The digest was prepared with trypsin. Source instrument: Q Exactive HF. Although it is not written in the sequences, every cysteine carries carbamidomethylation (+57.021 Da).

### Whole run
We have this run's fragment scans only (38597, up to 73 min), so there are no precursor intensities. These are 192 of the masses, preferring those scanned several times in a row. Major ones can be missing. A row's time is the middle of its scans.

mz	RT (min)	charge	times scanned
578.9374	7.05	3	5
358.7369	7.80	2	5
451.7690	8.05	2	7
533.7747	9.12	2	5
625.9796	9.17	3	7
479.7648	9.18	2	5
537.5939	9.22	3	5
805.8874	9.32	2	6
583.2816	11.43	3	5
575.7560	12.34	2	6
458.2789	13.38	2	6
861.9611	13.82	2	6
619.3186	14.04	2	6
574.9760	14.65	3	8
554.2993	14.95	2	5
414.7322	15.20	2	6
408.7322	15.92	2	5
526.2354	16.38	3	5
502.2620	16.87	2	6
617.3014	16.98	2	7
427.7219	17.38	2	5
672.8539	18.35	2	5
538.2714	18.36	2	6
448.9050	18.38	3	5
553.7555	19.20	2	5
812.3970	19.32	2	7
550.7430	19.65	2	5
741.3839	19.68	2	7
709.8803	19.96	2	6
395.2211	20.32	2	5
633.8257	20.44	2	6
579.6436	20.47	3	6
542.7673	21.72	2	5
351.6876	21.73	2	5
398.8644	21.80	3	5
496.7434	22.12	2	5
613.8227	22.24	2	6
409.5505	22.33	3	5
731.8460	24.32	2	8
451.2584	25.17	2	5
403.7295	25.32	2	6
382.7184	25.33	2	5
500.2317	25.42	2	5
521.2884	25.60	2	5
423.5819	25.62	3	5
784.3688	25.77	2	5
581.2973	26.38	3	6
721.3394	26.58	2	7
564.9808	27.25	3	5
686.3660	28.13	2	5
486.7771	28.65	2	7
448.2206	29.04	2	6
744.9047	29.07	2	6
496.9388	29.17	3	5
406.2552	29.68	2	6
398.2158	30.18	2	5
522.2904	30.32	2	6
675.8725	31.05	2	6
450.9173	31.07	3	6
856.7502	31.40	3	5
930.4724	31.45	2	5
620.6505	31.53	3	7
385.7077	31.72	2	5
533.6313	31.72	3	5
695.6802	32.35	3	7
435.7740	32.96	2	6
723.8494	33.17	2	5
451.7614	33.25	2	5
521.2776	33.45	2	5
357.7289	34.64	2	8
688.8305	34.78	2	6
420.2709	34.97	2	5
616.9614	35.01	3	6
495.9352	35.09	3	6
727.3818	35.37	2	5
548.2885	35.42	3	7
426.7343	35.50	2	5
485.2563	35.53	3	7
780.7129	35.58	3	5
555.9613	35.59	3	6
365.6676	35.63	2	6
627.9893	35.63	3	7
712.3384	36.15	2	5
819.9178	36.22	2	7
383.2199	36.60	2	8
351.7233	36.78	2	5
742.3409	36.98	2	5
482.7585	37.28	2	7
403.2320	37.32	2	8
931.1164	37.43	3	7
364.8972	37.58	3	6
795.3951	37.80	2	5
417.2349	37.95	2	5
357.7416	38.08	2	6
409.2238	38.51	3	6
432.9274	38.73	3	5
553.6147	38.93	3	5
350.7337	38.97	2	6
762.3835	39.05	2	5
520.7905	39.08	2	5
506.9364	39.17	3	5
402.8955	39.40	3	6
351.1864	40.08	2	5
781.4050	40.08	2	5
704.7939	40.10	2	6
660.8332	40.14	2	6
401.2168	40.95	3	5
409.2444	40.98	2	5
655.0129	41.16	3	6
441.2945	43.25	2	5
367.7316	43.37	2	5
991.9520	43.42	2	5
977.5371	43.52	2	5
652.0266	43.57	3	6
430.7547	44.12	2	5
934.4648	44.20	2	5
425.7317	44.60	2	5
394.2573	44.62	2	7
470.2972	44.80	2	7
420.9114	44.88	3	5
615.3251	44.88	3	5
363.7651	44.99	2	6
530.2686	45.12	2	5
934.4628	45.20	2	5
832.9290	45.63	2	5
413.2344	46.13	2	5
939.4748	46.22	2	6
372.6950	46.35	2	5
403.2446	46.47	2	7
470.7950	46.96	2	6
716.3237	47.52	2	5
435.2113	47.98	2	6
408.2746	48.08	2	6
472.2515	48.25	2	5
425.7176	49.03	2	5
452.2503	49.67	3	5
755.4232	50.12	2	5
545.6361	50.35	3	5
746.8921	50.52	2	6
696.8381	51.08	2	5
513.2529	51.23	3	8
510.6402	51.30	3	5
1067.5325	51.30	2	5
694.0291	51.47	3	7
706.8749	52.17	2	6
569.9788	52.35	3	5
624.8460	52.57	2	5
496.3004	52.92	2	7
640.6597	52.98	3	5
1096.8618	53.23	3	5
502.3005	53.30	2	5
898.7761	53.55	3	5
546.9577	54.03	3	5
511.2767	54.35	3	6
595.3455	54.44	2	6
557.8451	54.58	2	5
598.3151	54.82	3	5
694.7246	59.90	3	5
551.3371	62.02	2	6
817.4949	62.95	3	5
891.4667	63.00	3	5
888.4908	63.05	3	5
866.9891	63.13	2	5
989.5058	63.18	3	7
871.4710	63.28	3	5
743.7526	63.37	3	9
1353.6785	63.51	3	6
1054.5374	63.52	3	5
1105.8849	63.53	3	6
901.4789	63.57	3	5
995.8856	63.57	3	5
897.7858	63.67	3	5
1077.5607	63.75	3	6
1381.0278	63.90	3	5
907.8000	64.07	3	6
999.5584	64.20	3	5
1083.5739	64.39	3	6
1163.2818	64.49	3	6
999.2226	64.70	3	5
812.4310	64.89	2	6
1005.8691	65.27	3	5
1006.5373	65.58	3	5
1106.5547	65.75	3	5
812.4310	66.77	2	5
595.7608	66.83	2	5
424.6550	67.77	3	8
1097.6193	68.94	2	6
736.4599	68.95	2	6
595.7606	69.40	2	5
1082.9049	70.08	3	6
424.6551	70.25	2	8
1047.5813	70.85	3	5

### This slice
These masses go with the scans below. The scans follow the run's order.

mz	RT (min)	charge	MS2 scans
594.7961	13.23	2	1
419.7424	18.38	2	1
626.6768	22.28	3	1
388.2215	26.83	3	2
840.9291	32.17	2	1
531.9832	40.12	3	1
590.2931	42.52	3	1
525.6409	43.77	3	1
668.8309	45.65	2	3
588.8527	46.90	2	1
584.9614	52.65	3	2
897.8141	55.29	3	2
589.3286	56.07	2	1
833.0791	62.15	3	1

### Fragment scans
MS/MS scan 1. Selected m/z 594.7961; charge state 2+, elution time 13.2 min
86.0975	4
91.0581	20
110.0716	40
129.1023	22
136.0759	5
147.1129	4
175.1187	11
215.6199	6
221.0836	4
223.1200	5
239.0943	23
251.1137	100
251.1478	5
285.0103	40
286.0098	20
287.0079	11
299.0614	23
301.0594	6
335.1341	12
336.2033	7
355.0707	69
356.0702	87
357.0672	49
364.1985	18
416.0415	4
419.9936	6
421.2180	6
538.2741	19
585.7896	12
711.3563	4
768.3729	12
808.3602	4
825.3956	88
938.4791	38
Ranking:
1. (+42.01)-AHLGGGAEAHAR	0.99
Peak annotations:
  175.1187 y1
  711.3563 y7
  768.3729 y8
  825.3956 y9
  938.4791 y10
  538.2741 y11²⁺
  251.1137 b2
  364.1985 b3
  421.2180 b4
  808.3602 y9-NH3
  223.1200 a2
  336.2033 a3
  585.7896 p-H2O²⁺
  251.1478 int. HL
  86.0975 immonium L/I
  110.0716 immonium H

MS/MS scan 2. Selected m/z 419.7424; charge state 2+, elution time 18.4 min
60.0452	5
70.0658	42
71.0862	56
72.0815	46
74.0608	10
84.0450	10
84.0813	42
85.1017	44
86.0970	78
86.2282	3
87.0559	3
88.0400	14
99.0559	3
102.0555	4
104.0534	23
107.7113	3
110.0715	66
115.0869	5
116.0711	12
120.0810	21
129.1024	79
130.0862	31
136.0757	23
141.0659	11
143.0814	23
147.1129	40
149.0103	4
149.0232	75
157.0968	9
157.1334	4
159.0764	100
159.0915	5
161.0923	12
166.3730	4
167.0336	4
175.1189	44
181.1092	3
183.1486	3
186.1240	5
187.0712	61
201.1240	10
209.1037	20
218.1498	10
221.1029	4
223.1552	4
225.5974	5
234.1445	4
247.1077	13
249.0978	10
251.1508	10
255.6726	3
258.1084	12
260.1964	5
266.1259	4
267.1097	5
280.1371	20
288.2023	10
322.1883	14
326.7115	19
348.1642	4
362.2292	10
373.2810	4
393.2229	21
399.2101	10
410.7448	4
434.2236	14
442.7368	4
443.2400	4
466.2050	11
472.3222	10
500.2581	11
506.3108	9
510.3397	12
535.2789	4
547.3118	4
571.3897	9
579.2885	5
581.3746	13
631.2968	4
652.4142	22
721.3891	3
Ranking:
1. DAAAHILK	0.99
Peak annotations:
  147.1129 y1
  260.1964 y2
  373.2810 y3
  510.3397 y4
  255.6726 y4²⁺
  581.3746 y5
  652.4142 y6
  326.7115 y6²⁺
  362.2292 y7²⁺
  187.0712 b2
  258.1084 b3
  466.2050 b5
  579.2885 b6
  129.1024 y1-H2O
  130.0862 y1-NH3
  88.0400 a1
  159.0764 a2
  322.1883 int. AHI
  393.2229 int. AAHI
  84.0813 immonium K-NH3
  86.0970 immonium L/I
  110.0715 immonium H

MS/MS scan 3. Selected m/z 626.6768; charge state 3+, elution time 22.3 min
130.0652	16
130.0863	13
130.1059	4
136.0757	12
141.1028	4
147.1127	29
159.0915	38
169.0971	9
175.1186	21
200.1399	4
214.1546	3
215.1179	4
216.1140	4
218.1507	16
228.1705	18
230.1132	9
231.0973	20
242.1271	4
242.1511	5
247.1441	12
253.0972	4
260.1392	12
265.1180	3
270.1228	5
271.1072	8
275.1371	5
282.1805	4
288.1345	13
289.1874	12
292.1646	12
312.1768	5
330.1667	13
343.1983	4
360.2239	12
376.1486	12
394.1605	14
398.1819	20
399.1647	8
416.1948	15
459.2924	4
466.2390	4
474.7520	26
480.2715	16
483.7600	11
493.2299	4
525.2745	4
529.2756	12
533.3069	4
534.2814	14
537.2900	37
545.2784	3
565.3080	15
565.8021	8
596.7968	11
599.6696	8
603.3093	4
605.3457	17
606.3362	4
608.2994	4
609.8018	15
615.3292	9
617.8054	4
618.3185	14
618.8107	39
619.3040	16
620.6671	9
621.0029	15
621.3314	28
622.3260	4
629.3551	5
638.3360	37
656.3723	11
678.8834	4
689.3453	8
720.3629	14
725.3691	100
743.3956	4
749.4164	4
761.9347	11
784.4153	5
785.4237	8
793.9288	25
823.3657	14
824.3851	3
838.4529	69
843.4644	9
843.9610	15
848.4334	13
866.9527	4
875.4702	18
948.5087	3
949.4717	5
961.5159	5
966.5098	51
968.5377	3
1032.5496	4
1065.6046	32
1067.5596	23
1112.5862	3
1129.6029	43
Ranking:
1. KYTEVKPALQNMVSAAK	0.99
Peak annotations:
  147.1127 y1
  218.1507 y2
  289.1874 y3
  606.3362 y6
  720.3629 y7
  848.4334 y8
  961.5159 y9
  1032.5496 y10
  1129.6029 y11
  565.3080 y11²⁺
  629.3551 y12²⁺
  678.8834 y13²⁺
  743.3956 y14²⁺
  793.9288 y15²⁺
  875.4702 y16²⁺
  292.1646 b2
  621.3314 b5
  749.4164 b6
  130.0863 y1-NH3
  200.1399 y2-H2O
  1112.5862 y11-NH3
  785.4237 y15-NH3²⁺
  866.9527 y16-NH3²⁺
  275.1371 b2-NH3
  603.3093 b5-H2O
  620.6671 p-H2O³⁺
  621.0029 p-NH3³⁺
  230.1132 int. SAA
  282.1805 int. PAL
  330.1667 int. TEV
  376.1486 int. YTE-H2O
  394.1605 int. YTE
  493.2299 int. YTEV
  136.0757 immonium Y

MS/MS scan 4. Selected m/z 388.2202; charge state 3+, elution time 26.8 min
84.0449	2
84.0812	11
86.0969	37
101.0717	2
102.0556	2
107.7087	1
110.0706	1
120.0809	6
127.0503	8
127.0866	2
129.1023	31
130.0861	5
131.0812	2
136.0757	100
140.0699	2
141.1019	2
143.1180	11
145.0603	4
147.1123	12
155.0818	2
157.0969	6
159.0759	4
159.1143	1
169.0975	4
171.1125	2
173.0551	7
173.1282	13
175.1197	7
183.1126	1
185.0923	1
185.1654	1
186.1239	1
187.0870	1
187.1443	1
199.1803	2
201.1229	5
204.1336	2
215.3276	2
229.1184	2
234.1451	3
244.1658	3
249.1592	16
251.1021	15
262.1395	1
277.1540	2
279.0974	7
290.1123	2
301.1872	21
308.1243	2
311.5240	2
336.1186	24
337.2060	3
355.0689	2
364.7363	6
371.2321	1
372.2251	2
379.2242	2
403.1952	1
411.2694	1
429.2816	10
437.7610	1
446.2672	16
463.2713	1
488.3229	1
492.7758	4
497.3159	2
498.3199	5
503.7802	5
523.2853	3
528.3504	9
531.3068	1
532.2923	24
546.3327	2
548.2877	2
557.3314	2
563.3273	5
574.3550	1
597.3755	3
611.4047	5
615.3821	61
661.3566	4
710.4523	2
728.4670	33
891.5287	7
Ranking:
1. VGDYLSVKGPK	0.99
Peak annotations:
  147.1123 y1
  244.1658 y2
  301.1872 y3
  429.2816 y4
  528.3504 y5
  615.3821 y6
  728.4670 y7
  364.7363 y7²⁺
  891.5287 y8
  446.2672 y8²⁺
  503.7802 y9²⁺
  532.2923 y10²⁺
  157.0969 b2
  130.0861 y1-NH3
  411.2694 y4-H2O
  597.3755 y6-H2O
  710.4523 y7-H2O
  523.2853 y10-H2O²⁺
  129.1023 a2
  127.0866 int. GP-CO
  145.0603 int. GD-CO
  155.0818 int. GP
  173.0551 int. GD
  173.1282 int. LS-CO
  183.1126 int. LS-H2O
  186.1239 int. KG
  201.1229 int. LS
  249.1592 int. YL-CO
  251.1021 int. DY-CO
  277.1540 int. YL
  279.0974 int. DY
  336.1186 int. GDY
  372.2251 int. SVKG
  84.0812 immonium K-NH3
  86.0969 immonium L/I
  136.0757 immonium Y

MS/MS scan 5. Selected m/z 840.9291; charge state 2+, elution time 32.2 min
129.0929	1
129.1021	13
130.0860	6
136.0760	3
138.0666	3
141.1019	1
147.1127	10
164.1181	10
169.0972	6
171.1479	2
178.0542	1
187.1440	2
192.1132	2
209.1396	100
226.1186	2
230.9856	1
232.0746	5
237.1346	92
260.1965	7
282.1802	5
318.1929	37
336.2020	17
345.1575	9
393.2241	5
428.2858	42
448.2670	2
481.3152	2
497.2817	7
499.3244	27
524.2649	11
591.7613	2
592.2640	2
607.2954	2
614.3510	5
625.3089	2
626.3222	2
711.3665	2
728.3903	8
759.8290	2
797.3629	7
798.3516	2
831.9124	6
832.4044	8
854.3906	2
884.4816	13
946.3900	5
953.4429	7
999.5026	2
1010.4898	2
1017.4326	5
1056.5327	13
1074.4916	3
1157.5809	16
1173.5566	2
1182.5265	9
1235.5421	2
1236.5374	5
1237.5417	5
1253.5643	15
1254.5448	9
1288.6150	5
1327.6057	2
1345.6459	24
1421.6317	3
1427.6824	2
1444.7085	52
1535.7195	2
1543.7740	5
Ranking:
1. HVVGMTGDGVNDAPALK	0.90
Peak annotations:
  147.1127 y1
  260.1965 y2
  428.2858 y4
  499.3244 y5
  614.3510 y6
  728.3903 y7
  884.4816 y9
  999.5026 y10
  1056.5327 y11
  1157.5809 y12
  1288.6150 y13
  1345.6459 y14
  1444.7085 y15
  1543.7740 y16
  237.1346 b2
  336.2020 b3
  393.2241 b4
  524.2649 b5
  625.3089 b6
  797.3629 b8
  854.3906 b9
  953.4429 b10
  1182.5265 b12
  591.7613 b12²⁺
  1253.5643 b13
  1421.6317 b15
  129.1021 y1-H2O
  130.0860 y1-NH3
  711.3665 y7-NH3
  1427.6824 y15-NH3
  318.1929 b3-H2O
  607.2954 b6-H2O
  1235.5421 b13-H2O
  1236.5374 b13-NH3
  209.1396 a2
  831.9124 p-H2O²⁺
  832.4044 p-NH3²⁺
  141.1019 int. AP-CO
  169.0972 int. AP
  282.1802 int. PAL
  592.2640 b12²⁺+i
  1237.5417 b13-NH3+i

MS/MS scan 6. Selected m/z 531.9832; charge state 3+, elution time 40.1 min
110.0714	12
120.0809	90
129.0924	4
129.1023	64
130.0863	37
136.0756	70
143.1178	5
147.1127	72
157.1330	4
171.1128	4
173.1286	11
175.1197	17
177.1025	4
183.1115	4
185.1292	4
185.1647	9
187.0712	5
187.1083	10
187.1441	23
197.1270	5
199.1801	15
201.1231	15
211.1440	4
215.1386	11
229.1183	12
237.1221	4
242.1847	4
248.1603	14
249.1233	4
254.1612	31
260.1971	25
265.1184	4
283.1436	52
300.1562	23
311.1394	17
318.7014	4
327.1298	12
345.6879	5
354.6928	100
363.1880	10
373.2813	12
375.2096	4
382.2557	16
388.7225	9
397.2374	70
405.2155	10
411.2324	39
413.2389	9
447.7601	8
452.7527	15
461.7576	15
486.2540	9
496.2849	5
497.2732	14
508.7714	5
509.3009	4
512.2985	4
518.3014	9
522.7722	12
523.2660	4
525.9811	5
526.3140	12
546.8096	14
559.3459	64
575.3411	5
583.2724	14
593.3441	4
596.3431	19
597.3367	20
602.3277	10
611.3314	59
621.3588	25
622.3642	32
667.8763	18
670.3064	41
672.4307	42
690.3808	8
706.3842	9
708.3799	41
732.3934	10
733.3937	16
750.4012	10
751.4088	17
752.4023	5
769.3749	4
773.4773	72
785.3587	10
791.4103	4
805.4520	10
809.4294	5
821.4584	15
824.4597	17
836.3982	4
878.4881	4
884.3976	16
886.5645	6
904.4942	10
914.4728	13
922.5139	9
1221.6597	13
Ranking:
1. RPKPGGDITLGELLK	0.99
Peak annotations:
  147.1127 y1
  260.1971 y2
  373.2813 y3
  187.1441 y3²⁺
  559.3459 y5
  672.4307 y6
  773.4773 y7
  886.5645 y8
  254.1612 b2
  382.2557 b3
  708.3799 b7
  354.6928 b7²⁺
  821.4584 b8
  411.2324 b8²⁺
  922.5139 b9
  461.7576 b9²⁺
  518.3014 b10²⁺
  546.8096 b11²⁺
  1221.6597 b12
  611.3314 b12²⁺
  667.8763 b13²⁺
  129.1023 y1-H2O
  130.0863 y1-NH3
  242.1847 y2-H2O
  575.3411 b6-H2O
  345.6879 b7-H2O²⁺
  904.4942 b9-H2O
  452.7527 b9-H2O²⁺
  509.3009 b10-H2O²⁺
  602.3277 b12-H2O²⁺
  525.9811 p-H2O³⁺
  143.1178 int. LG-CO
  171.1128 int. LG
  187.0712 int. GE
  197.1270 int. IT-H2O
  201.1231 int. DI-CO
  215.1386 int. IT
  229.1183 int. DI
  300.1562 int. LGE
  327.1298 int. PGGD
  413.2389 int. LGEL

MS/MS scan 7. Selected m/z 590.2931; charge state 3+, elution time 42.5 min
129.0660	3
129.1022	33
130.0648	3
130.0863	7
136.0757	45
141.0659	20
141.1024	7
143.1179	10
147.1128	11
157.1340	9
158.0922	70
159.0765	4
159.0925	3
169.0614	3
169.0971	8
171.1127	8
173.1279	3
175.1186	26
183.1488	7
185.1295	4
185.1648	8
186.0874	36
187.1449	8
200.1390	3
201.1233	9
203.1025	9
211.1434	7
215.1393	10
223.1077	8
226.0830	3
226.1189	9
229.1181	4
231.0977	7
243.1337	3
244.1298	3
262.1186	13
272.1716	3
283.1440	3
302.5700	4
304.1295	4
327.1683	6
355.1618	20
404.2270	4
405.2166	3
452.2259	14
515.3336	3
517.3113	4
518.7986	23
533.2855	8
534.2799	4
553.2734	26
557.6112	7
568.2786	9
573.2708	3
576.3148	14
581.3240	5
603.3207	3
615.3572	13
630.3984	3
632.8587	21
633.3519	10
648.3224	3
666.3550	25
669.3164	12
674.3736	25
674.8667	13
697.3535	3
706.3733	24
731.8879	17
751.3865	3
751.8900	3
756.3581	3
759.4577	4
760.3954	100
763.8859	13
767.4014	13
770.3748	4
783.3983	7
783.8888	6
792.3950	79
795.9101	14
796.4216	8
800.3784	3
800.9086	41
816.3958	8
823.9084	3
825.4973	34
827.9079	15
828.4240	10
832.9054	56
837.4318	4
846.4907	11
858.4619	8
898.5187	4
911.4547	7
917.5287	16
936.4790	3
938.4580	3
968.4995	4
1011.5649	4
Ranking:
1. NAGDM(+15.99)LDRLTLTYNR	0.99
Peak annotations:
  175.1186 y1
  452.2259 y3
  553.2734 y4
  666.3550 y5
  767.4014 y6
  518.7986 y8²⁺
  576.3148 y9²⁺
  632.8587 y10²⁺
  706.3733 y11²⁺
  763.8859 y12²⁺
  792.3950 y13²⁺
  827.9079 y14²⁺
  186.0874 b2
  674.3736 y11-CH4SO²⁺
  731.8879 y12-CH4SO²⁺
  760.3954 y13-CH4SO²⁺
  783.3983 y13-H2O²⁺
  783.8888 y13-NH3²⁺
  795.9101 y14-CH4SO²⁺
  169.0614 b2-NH3
  226.0830 b3-NH3
  158.0922 a2
  136.0757 immonium Y

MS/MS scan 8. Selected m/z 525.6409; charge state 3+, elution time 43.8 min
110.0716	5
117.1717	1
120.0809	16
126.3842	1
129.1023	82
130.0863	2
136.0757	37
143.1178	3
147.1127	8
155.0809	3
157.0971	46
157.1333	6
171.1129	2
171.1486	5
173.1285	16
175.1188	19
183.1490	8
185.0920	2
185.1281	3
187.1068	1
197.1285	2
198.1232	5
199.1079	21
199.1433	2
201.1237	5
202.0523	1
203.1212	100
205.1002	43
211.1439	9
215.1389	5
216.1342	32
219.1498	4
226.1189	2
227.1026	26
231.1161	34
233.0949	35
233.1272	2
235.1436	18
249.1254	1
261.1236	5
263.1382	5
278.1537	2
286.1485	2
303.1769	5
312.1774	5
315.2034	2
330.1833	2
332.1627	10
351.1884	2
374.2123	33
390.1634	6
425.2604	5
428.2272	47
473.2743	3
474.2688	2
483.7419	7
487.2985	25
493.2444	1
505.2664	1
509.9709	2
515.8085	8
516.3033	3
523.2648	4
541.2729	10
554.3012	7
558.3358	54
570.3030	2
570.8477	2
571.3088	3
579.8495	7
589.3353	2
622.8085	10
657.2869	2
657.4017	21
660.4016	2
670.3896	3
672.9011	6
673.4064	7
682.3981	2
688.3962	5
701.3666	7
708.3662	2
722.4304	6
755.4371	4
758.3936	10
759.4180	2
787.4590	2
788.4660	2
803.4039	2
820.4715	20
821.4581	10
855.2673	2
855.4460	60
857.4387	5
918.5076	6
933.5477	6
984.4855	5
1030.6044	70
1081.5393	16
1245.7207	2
Ranking:
1. MVVSKPLYVALAQR	0.99
Peak annotations:
  175.1188 y1
  303.1769 y2
  374.2123 y3
  487.2985 y4
  558.3358 y5
  657.4017 y6
  820.4715 y7
  933.5477 y8
  1030.6044 y9
  515.8085 y9²⁺
  579.8495 y10²⁺
  1245.7207 y11
  672.9011 y12²⁺
  722.4304 y13²⁺
  231.1161 b2
  330.1833 b3
  755.4371 b7
  918.5076 b8
  286.1485 y2-NH3
  312.1774 b3-H2O
  203.1212 a2
  315.2034 int. VSK
  473.2743 int. PLYV
  136.0757 immonium Y
  673.4064 y12²⁺+i
Apparently also in the isolation window: TMVYPEPGFELHR, charge 3, m/z 525.92; its peaks: b2 233.0949, b3 332.1627, y3 425.2604, y4 554.3012, y5 701.3666, y6 758.3936, y7 855.4460, y8 984.4855, y9 1081.5393

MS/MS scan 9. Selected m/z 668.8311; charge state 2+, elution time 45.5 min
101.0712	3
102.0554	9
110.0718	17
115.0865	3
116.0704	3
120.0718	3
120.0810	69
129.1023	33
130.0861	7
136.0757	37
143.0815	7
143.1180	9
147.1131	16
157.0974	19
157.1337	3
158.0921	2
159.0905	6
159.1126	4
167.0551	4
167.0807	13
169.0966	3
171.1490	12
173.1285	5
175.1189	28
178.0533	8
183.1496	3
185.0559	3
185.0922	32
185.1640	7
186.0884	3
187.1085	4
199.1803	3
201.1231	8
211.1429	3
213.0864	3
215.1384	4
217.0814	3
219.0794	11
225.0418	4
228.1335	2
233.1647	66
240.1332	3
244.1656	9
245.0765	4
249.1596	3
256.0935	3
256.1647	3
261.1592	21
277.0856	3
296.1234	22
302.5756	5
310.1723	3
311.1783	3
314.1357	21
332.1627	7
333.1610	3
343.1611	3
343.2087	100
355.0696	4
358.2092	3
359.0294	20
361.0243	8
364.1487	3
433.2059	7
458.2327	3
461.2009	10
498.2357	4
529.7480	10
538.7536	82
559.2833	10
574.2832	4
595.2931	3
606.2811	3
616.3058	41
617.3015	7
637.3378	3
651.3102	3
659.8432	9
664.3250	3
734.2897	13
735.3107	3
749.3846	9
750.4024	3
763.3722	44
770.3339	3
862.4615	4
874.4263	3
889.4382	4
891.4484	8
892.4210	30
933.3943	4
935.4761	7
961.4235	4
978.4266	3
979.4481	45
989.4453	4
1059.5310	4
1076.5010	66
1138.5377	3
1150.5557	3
Ranking:
1. FLPSEFGTDPAR	0.99
Peak annotations:
  175.1189 y1
  343.2087 y3
  458.2327 y4
  559.2833 y5
  616.3058 y6
  763.3722 y7
  892.4210 y8
  979.4481 y9
  1076.5010 y10
  538.7536 y10²⁺
  595.2931 y11²⁺
  261.1592 b2
  358.2092 b3
  574.2832 b5
  158.0921 y1-NH3
  529.7480 y10-H2O²⁺
  233.1647 a2
  157.0974 int. PS-CO
  167.0807 int. PS-H2O
  169.0966 int. PA
  183.1496 int. LP-CO
  185.0922 int. PS
  211.1429 int. LP
  213.0864 int. DP
  217.0814 int. SE
  296.1234 int. PSE-H2O
  314.1357 int. PSE
  364.1487 int. SEF
  461.2009 int. PSEF
  102.0554 immonium E
  120.0810 immonium F

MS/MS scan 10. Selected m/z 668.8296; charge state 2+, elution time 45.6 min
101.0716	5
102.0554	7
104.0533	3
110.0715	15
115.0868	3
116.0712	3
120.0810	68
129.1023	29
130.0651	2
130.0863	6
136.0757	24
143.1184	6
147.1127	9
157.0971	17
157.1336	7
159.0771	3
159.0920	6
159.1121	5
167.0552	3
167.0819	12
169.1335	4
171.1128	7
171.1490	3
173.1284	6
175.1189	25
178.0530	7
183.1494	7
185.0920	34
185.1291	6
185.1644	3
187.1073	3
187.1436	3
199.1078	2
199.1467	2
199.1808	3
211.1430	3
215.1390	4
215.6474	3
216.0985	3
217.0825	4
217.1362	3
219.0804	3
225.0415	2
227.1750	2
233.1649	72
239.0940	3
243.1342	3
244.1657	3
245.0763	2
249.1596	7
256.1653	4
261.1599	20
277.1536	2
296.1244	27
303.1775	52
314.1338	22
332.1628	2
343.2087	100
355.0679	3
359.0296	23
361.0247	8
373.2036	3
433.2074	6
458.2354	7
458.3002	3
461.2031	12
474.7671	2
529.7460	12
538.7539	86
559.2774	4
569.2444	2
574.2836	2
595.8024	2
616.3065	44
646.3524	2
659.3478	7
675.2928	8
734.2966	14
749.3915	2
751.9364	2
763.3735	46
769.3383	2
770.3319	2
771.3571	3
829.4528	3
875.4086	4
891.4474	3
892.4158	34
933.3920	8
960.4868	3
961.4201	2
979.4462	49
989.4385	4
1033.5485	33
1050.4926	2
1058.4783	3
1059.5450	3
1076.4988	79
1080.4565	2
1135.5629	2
Same precursor as scan 9 and at about the same time. Shared peaks include that scan's y4, y5, y6, y7, y8, y9, y10 and y10²⁺.
Ranking:
1. FLPSEFGTDPAR	0.99
Peak annotations:
  175.1189 y1
  343.2087 y3
  458.2354 y4
  559.2774 y5
  616.3065 y6
  763.3735 y7
  892.4158 y8
  979.4462 y9
  1076.4988 y10
  538.7539 y10²⁺
  261.1599 b2
  574.2836 b5
  529.7460 y10-H2O²⁺
  233.1649 a2
  157.0971 int. PS-CO
  159.0771 int. GT
  167.0819 int. PS-H2O
  183.1494 int. LP-CO
  185.0920 int. PS
  211.1430 int. LP
  217.0825 int. SE
  296.1244 int. PSE-H2O
  314.1338 int. PSE
  461.2031 int. PSEF
  102.0554 immonium E
  120.0810 immonium F

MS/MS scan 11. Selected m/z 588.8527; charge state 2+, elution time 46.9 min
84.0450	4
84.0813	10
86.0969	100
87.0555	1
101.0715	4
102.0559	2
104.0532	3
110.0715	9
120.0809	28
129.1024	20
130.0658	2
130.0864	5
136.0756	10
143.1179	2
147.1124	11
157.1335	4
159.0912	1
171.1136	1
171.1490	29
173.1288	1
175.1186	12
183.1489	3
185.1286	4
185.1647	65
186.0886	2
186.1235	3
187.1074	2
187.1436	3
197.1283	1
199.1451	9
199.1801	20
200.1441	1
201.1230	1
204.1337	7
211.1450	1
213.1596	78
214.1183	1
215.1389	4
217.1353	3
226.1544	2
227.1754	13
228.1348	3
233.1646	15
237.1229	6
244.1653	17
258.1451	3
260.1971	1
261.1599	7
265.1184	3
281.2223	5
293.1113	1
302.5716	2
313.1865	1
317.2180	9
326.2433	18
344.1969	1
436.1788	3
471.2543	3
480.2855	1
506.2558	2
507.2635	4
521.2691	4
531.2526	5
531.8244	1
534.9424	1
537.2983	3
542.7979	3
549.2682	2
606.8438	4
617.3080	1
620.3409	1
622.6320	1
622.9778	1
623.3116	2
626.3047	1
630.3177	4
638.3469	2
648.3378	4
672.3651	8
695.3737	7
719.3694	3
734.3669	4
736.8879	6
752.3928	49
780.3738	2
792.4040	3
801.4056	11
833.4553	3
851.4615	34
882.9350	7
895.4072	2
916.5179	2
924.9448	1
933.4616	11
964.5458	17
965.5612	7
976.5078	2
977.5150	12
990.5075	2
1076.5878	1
Ranking:
1. VLIVGGTGYLGK	0.50
2. VLIVGGTGYIGK	0.50
The sequence fits with Ile and with Leu.
Peak annotations for the first candidate:
  147.1124 y1
  204.1337 y2
  317.2180 y3
  480.2855 y4
  537.2983 y5
  638.3469 y6
  695.3737 y7
  752.3928 y8
  851.4615 y9
  964.5458 y10
  213.1596 b2
  326.2433 b3
  129.1024 y1-H2O
  130.0864 y1-NH3
  186.1235 y2-H2O
  187.1074 y2-NH3
  620.3409 y6-H2O
  833.4553 y9-H2O
  185.1647 a2
  143.1179 int. LG-CO
  171.1136 int. LG
  199.1801 int. LI-CO
  214.1183 int. VGG
  227.1754 int. LI
  84.0813 immonium K-NH3
  86.0969 immonium L/I
  136.0756 immonium Y

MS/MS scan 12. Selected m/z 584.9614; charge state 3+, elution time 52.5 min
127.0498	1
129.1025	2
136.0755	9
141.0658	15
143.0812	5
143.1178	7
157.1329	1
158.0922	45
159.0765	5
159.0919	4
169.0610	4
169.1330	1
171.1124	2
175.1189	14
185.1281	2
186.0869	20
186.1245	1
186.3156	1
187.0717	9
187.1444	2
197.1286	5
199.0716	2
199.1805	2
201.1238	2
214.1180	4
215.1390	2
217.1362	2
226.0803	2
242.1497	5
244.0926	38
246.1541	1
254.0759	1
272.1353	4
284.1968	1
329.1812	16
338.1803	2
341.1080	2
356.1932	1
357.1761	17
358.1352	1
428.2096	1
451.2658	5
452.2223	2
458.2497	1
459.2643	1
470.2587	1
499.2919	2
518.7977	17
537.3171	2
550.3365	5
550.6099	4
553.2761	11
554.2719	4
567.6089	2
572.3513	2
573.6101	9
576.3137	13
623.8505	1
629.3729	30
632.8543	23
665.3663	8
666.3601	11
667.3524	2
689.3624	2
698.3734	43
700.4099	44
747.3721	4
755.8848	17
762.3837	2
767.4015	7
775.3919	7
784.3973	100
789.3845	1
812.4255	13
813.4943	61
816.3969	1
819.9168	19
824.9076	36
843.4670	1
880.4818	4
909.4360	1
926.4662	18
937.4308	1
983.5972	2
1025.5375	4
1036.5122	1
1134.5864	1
Relative to scan 7, this peptide measures about 16.00 Da lighter. Shared peaks include scan 7's y1, y3, y4, y5, y6, y8²⁺, y9²⁺ and y10²⁺. Moved by the same mass, divided by the ion's charge: that scan's y11²⁺ to 698.3734, y12²⁺ to 755.8848, y13²⁺ to 784.3973, y14²⁺ to 819.9168.
Ranking:
1. NAGDMLDRLTLTYNR	0.99
Peak annotations:
  175.1189 y1
  452.2223 y3
  553.2761 y4
  666.3601 y5
  767.4015 y6
  880.4818 y7
  518.7977 y8²⁺
  576.3137 y9²⁺
  632.8543 y10²⁺
  698.3734 y11²⁺
  755.8848 y12²⁺
  784.3973 y13²⁺
  819.9168 y14²⁺
  186.0869 b2
  358.1352 b4
  272.1353 y2-NH3
  1134.5864 y9-NH3
  623.8505 y10-H2O²⁺
  689.3624 y11-H2O²⁺
  747.3721 y12-NH3²⁺
  775.3919 y13-H2O²⁺
  169.0610 b2-NH3
  226.0803 b3-NH3
  341.1080 b4-NH3
  158.0922 a2
  187.1444 int. LT-CO
  197.1286 int. LT-H2O
  215.1390 int. LT
  244.0926 int. AGD
  136.0755 immonium Y

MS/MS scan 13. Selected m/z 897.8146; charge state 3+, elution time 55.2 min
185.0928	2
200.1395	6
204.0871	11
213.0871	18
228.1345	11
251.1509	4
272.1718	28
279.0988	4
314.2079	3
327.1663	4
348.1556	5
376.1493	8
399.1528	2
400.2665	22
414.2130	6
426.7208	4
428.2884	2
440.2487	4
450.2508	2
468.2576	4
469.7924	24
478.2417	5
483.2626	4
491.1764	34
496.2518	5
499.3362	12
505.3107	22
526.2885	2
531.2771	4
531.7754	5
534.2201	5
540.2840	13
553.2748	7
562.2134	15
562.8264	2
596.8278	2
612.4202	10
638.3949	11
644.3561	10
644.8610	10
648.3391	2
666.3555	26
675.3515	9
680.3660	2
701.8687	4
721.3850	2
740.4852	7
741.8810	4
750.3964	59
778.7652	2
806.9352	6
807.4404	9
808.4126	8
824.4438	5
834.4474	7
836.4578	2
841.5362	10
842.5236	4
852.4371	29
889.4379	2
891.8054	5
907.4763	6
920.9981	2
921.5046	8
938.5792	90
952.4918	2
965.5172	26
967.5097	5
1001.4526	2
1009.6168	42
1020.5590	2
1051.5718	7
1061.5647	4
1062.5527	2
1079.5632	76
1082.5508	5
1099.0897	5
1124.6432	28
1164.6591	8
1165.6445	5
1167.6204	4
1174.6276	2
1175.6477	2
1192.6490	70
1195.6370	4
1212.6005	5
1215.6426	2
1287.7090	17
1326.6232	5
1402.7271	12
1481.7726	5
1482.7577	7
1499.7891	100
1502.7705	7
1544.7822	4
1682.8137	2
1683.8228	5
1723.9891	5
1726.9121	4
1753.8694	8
Ranking:
1. TAVSHGLWLNIPDYDAPTQLVKPR	0.99
Peak annotations:
  272.1718 y2
  400.2665 y3
  499.3362 y4
  612.4202 y5
  740.4852 y6
  841.5362 y7
  938.5792 y8
  469.7924 y8²⁺
  1009.6168 y9
  505.3107 y9²⁺
  1124.6432 y10
  562.8264 y10²⁺
  1287.7090 y11
  644.3561 y11²⁺
  1402.7271 y12
  701.8687 y12²⁺
  1499.7891 y13
  750.3964 y13²⁺
  806.9352 y14²⁺
  1726.9121 y15
  496.2518 b5
  553.2748 b6
  666.3555 b7
  852.4371 b8
  426.7208 b8²⁺
  965.5172 b9
  483.2626 b9²⁺
  1079.5632 b10
  540.2840 b10²⁺
  1192.6490 b11
  596.8278 b11²⁺
  1682.8137 b15
  1753.8694 b16
  1481.7726 y13-H2O
  1482.7577 y13-NH3
  741.8810 y13-NH3²⁺
  478.2417 b5-H2O
  648.3391 b7-H2O
  1061.5647 b10-H2O
  531.2771 b10-H2O²⁺
  531.7754 b10-NH3²⁺
  1174.6276 b11-H2O
  468.2576 a5
  824.4438 a8
  1051.5718 a10
  1164.6591 a11
  891.8054 p-H2O³⁺
  185.0928 int. PD-CO
  200.1395 int. LN-CO
  213.0871 int. PD
  228.1345 int. LN
  279.0988 int. DY
  327.1663 int. PTQ
  376.1493 int. PDY
  414.2130 int. WLN
  440.2487 int. PTQL
  491.1764 int. PDYD
  562.2134 int. PDYDA
  644.8610 y11²⁺+i
  807.4404 y14²⁺+i
  1683.8228 b15+i

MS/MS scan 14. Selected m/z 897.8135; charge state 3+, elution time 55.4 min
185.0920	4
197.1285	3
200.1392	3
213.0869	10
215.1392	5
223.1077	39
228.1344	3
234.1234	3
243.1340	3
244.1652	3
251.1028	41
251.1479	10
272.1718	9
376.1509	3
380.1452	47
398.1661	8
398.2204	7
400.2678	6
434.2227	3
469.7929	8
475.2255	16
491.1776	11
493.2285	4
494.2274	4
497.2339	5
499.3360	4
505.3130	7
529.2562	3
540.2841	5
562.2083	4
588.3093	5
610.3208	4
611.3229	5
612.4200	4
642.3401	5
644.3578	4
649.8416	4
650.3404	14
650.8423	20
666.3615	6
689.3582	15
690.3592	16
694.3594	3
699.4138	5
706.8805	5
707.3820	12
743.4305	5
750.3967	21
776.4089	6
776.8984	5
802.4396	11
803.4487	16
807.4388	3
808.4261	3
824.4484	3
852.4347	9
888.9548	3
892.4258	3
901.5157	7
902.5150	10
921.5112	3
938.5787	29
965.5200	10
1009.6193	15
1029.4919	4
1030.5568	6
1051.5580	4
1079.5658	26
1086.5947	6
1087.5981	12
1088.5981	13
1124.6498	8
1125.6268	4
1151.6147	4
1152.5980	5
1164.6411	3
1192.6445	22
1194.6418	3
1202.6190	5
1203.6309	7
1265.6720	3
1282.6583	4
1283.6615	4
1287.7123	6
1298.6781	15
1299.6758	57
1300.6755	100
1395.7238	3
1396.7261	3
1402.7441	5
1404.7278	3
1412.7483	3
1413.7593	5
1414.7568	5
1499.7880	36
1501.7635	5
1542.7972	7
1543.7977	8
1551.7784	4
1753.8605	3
The same precursor as scan 13 and at about the same time. Shared peaks include that scan's y9, y9²⁺, y10, y11, y11²⁺, y12, y13 and y13²⁺.
Ranking:
1. TAVSHGLWLNIPDYDAPTQLVKPR	0.99
Peak annotations:
  272.1718 y2
  400.2678 y3
  499.3360 y4
  612.4200 y5
  938.5787 y8
  469.7929 y8²⁺
  1009.6193 y9
  505.3130 y9²⁺
  1124.6498 y10
  1287.7123 y11
  644.3578 y11²⁺
  1402.7441 y12
  1499.7880 y13
  750.3967 y13²⁺
  666.3615 b7
  852.4347 b8
  965.5200 b9
  1079.5658 b10
  540.2841 b10²⁺
  1192.6445 b11
  1404.7278 b13
  1753.8605 b16
  588.3093 b11-NH3²⁺
  694.3594 b13-NH3²⁺
  244.1652 a3
  824.4484 a8
  376.1509 int. PDY
  491.1776 int. PDYD

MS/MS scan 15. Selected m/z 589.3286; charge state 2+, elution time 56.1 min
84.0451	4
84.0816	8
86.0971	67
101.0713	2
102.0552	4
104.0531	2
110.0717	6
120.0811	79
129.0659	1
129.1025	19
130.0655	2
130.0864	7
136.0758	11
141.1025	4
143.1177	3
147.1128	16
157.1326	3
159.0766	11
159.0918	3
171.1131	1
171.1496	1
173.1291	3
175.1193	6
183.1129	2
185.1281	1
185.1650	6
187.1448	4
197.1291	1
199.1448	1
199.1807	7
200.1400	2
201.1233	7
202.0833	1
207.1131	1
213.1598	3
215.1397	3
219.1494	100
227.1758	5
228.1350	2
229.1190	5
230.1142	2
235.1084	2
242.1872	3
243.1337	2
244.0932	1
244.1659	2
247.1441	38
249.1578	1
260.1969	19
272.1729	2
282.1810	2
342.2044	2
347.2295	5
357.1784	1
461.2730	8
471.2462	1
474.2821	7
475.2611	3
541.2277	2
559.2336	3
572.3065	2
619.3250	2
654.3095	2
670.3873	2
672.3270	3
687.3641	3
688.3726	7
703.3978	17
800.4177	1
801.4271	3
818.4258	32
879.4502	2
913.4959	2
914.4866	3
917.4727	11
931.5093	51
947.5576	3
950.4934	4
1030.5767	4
Ranking:
1. FVIDIENSLK	0.99
Peak annotations:
  147.1128 y1
  260.1969 y2
  347.2295 y3
  461.2730 y4
  703.3978 y6
  818.4258 y7
  931.5093 y8
  1030.5767 y9
  247.1441 b2
  129.1025 y1-H2O
  130.0864 y1-NH3
  242.1872 y2-H2O
  572.3065 y5-H2O
  800.4177 y7-H2O
  913.4959 y8-H2O
  914.4866 y8-NH3
  219.1494 a2
  173.1291 int. SL-CO
  183.1129 int. SL-H2O
  185.1650 int. VI-CO
  201.1233 int. SL
  202.0833 int. NS
  213.1598 int. VI
  215.1397 int. IE-CO
  229.1190 int. ID
  243.1337 int. IE
  244.0932 int. EN
  342.2044 int. IDI
  357.1784 int. IEN
  471.2462 int. IDIE
  84.0451 immonium E-H2O
  84.0816 immonium K-NH3
  86.0971 immonium L/I
  102.0552 immonium E
  120.0811 immonium F

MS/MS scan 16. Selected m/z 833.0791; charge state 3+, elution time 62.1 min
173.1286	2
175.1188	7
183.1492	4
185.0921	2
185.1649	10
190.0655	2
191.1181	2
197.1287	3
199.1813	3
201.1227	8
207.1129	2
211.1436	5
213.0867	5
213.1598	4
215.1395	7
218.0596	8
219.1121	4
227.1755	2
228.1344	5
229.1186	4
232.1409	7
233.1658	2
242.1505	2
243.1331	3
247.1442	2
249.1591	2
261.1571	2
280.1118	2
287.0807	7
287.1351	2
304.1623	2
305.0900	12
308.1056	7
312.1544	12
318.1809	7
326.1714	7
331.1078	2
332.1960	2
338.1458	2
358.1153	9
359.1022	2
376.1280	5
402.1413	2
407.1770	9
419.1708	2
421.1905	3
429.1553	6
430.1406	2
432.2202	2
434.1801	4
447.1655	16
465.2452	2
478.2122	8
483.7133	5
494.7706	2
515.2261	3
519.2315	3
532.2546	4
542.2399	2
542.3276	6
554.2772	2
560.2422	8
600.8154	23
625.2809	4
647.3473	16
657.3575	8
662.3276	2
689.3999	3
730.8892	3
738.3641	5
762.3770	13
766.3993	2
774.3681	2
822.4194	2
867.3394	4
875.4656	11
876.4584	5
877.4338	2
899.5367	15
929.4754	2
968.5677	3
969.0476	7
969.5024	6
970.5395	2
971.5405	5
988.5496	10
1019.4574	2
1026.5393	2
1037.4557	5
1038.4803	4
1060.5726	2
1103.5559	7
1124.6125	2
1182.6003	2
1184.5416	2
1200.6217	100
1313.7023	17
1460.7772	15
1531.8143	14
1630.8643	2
Ranking:
1. CGSAAICFVAFLPDILDSKAEGR	0.99
Peak annotations:
  175.1188 y1
  232.1409 y2
  432.2202 y4
  647.3473 y6
  762.3770 y7
  875.4656 y8
  988.5496 y9
  494.7706 y9²⁺
  1103.5559 y10
  1200.6217 y11
  600.8154 y11²⁺
  1313.7023 y12
  657.3575 y12²⁺
  1460.7772 y13
  730.8892 y13²⁺
  1531.8143 y14
  766.3993 y14²⁺
  1630.8643 y15
  969.5024 y17²⁺
  218.0596 b2
  305.0900 b3
  376.1280 b4
  447.1655 b5
  560.2422 b6
  867.3394 b8
  1037.4557 b10
  970.5395 y9-H2O
  1182.6003 y11-H2O
  287.0807 b3-H2O
  358.1153 b4-H2O
  429.1553 b5-H2O
  542.2399 b6-H2O
  1019.4574 b10-H2O
  190.0655 a2
  419.1708 a5
  532.2546 a6
  183.1492 int. LP-CO
  185.0921 int. PD-CO
  191.1181 int. AF-CO
  199.1813 int. IL-CO
  201.1227 int. DI-CO
  211.1436 int. LP
  213.0867 int. PD
  219.1121 int. AF
  227.1755 int. IL
  229.1186 int. DI
  247.1442 int. FV
  280.1118 int. CF-CO
  287.1351 int. GSAA
  308.1056 int. CF
  318.1809 int. FVA
  326.1714 int. LPD
  332.1960 int. AFL
  407.1770 int. CFV
  421.1905 int. ICF
  478.2122 int. CFVA

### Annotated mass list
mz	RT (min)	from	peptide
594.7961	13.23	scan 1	(+42.01)-AHLGGGAEAHAR
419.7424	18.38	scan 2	DAAAHILK
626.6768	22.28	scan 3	KYTEVKPALQNMVSAAK
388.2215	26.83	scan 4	VGDYLSVKGPK
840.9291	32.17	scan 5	HVVGMTGDGVNDAPALK
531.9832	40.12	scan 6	RPKPGGDITLGELLK
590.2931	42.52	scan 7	NAGDM(+15.99)LDRLTLTYNR
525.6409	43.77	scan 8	MVVSKPLYVALAQR
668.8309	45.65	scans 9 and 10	FLPSEFGTDPAR
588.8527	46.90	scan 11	VLIVGGTGYLGK (I or L uncertain)
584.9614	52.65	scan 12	NAGDMLDRLTLTYNR
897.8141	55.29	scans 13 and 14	TAVSHGLWLNIPDYDAPTQLVKPR
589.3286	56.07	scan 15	FVIDIENSLK
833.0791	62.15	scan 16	CGSAAICFVAFLPDILDSKAEGR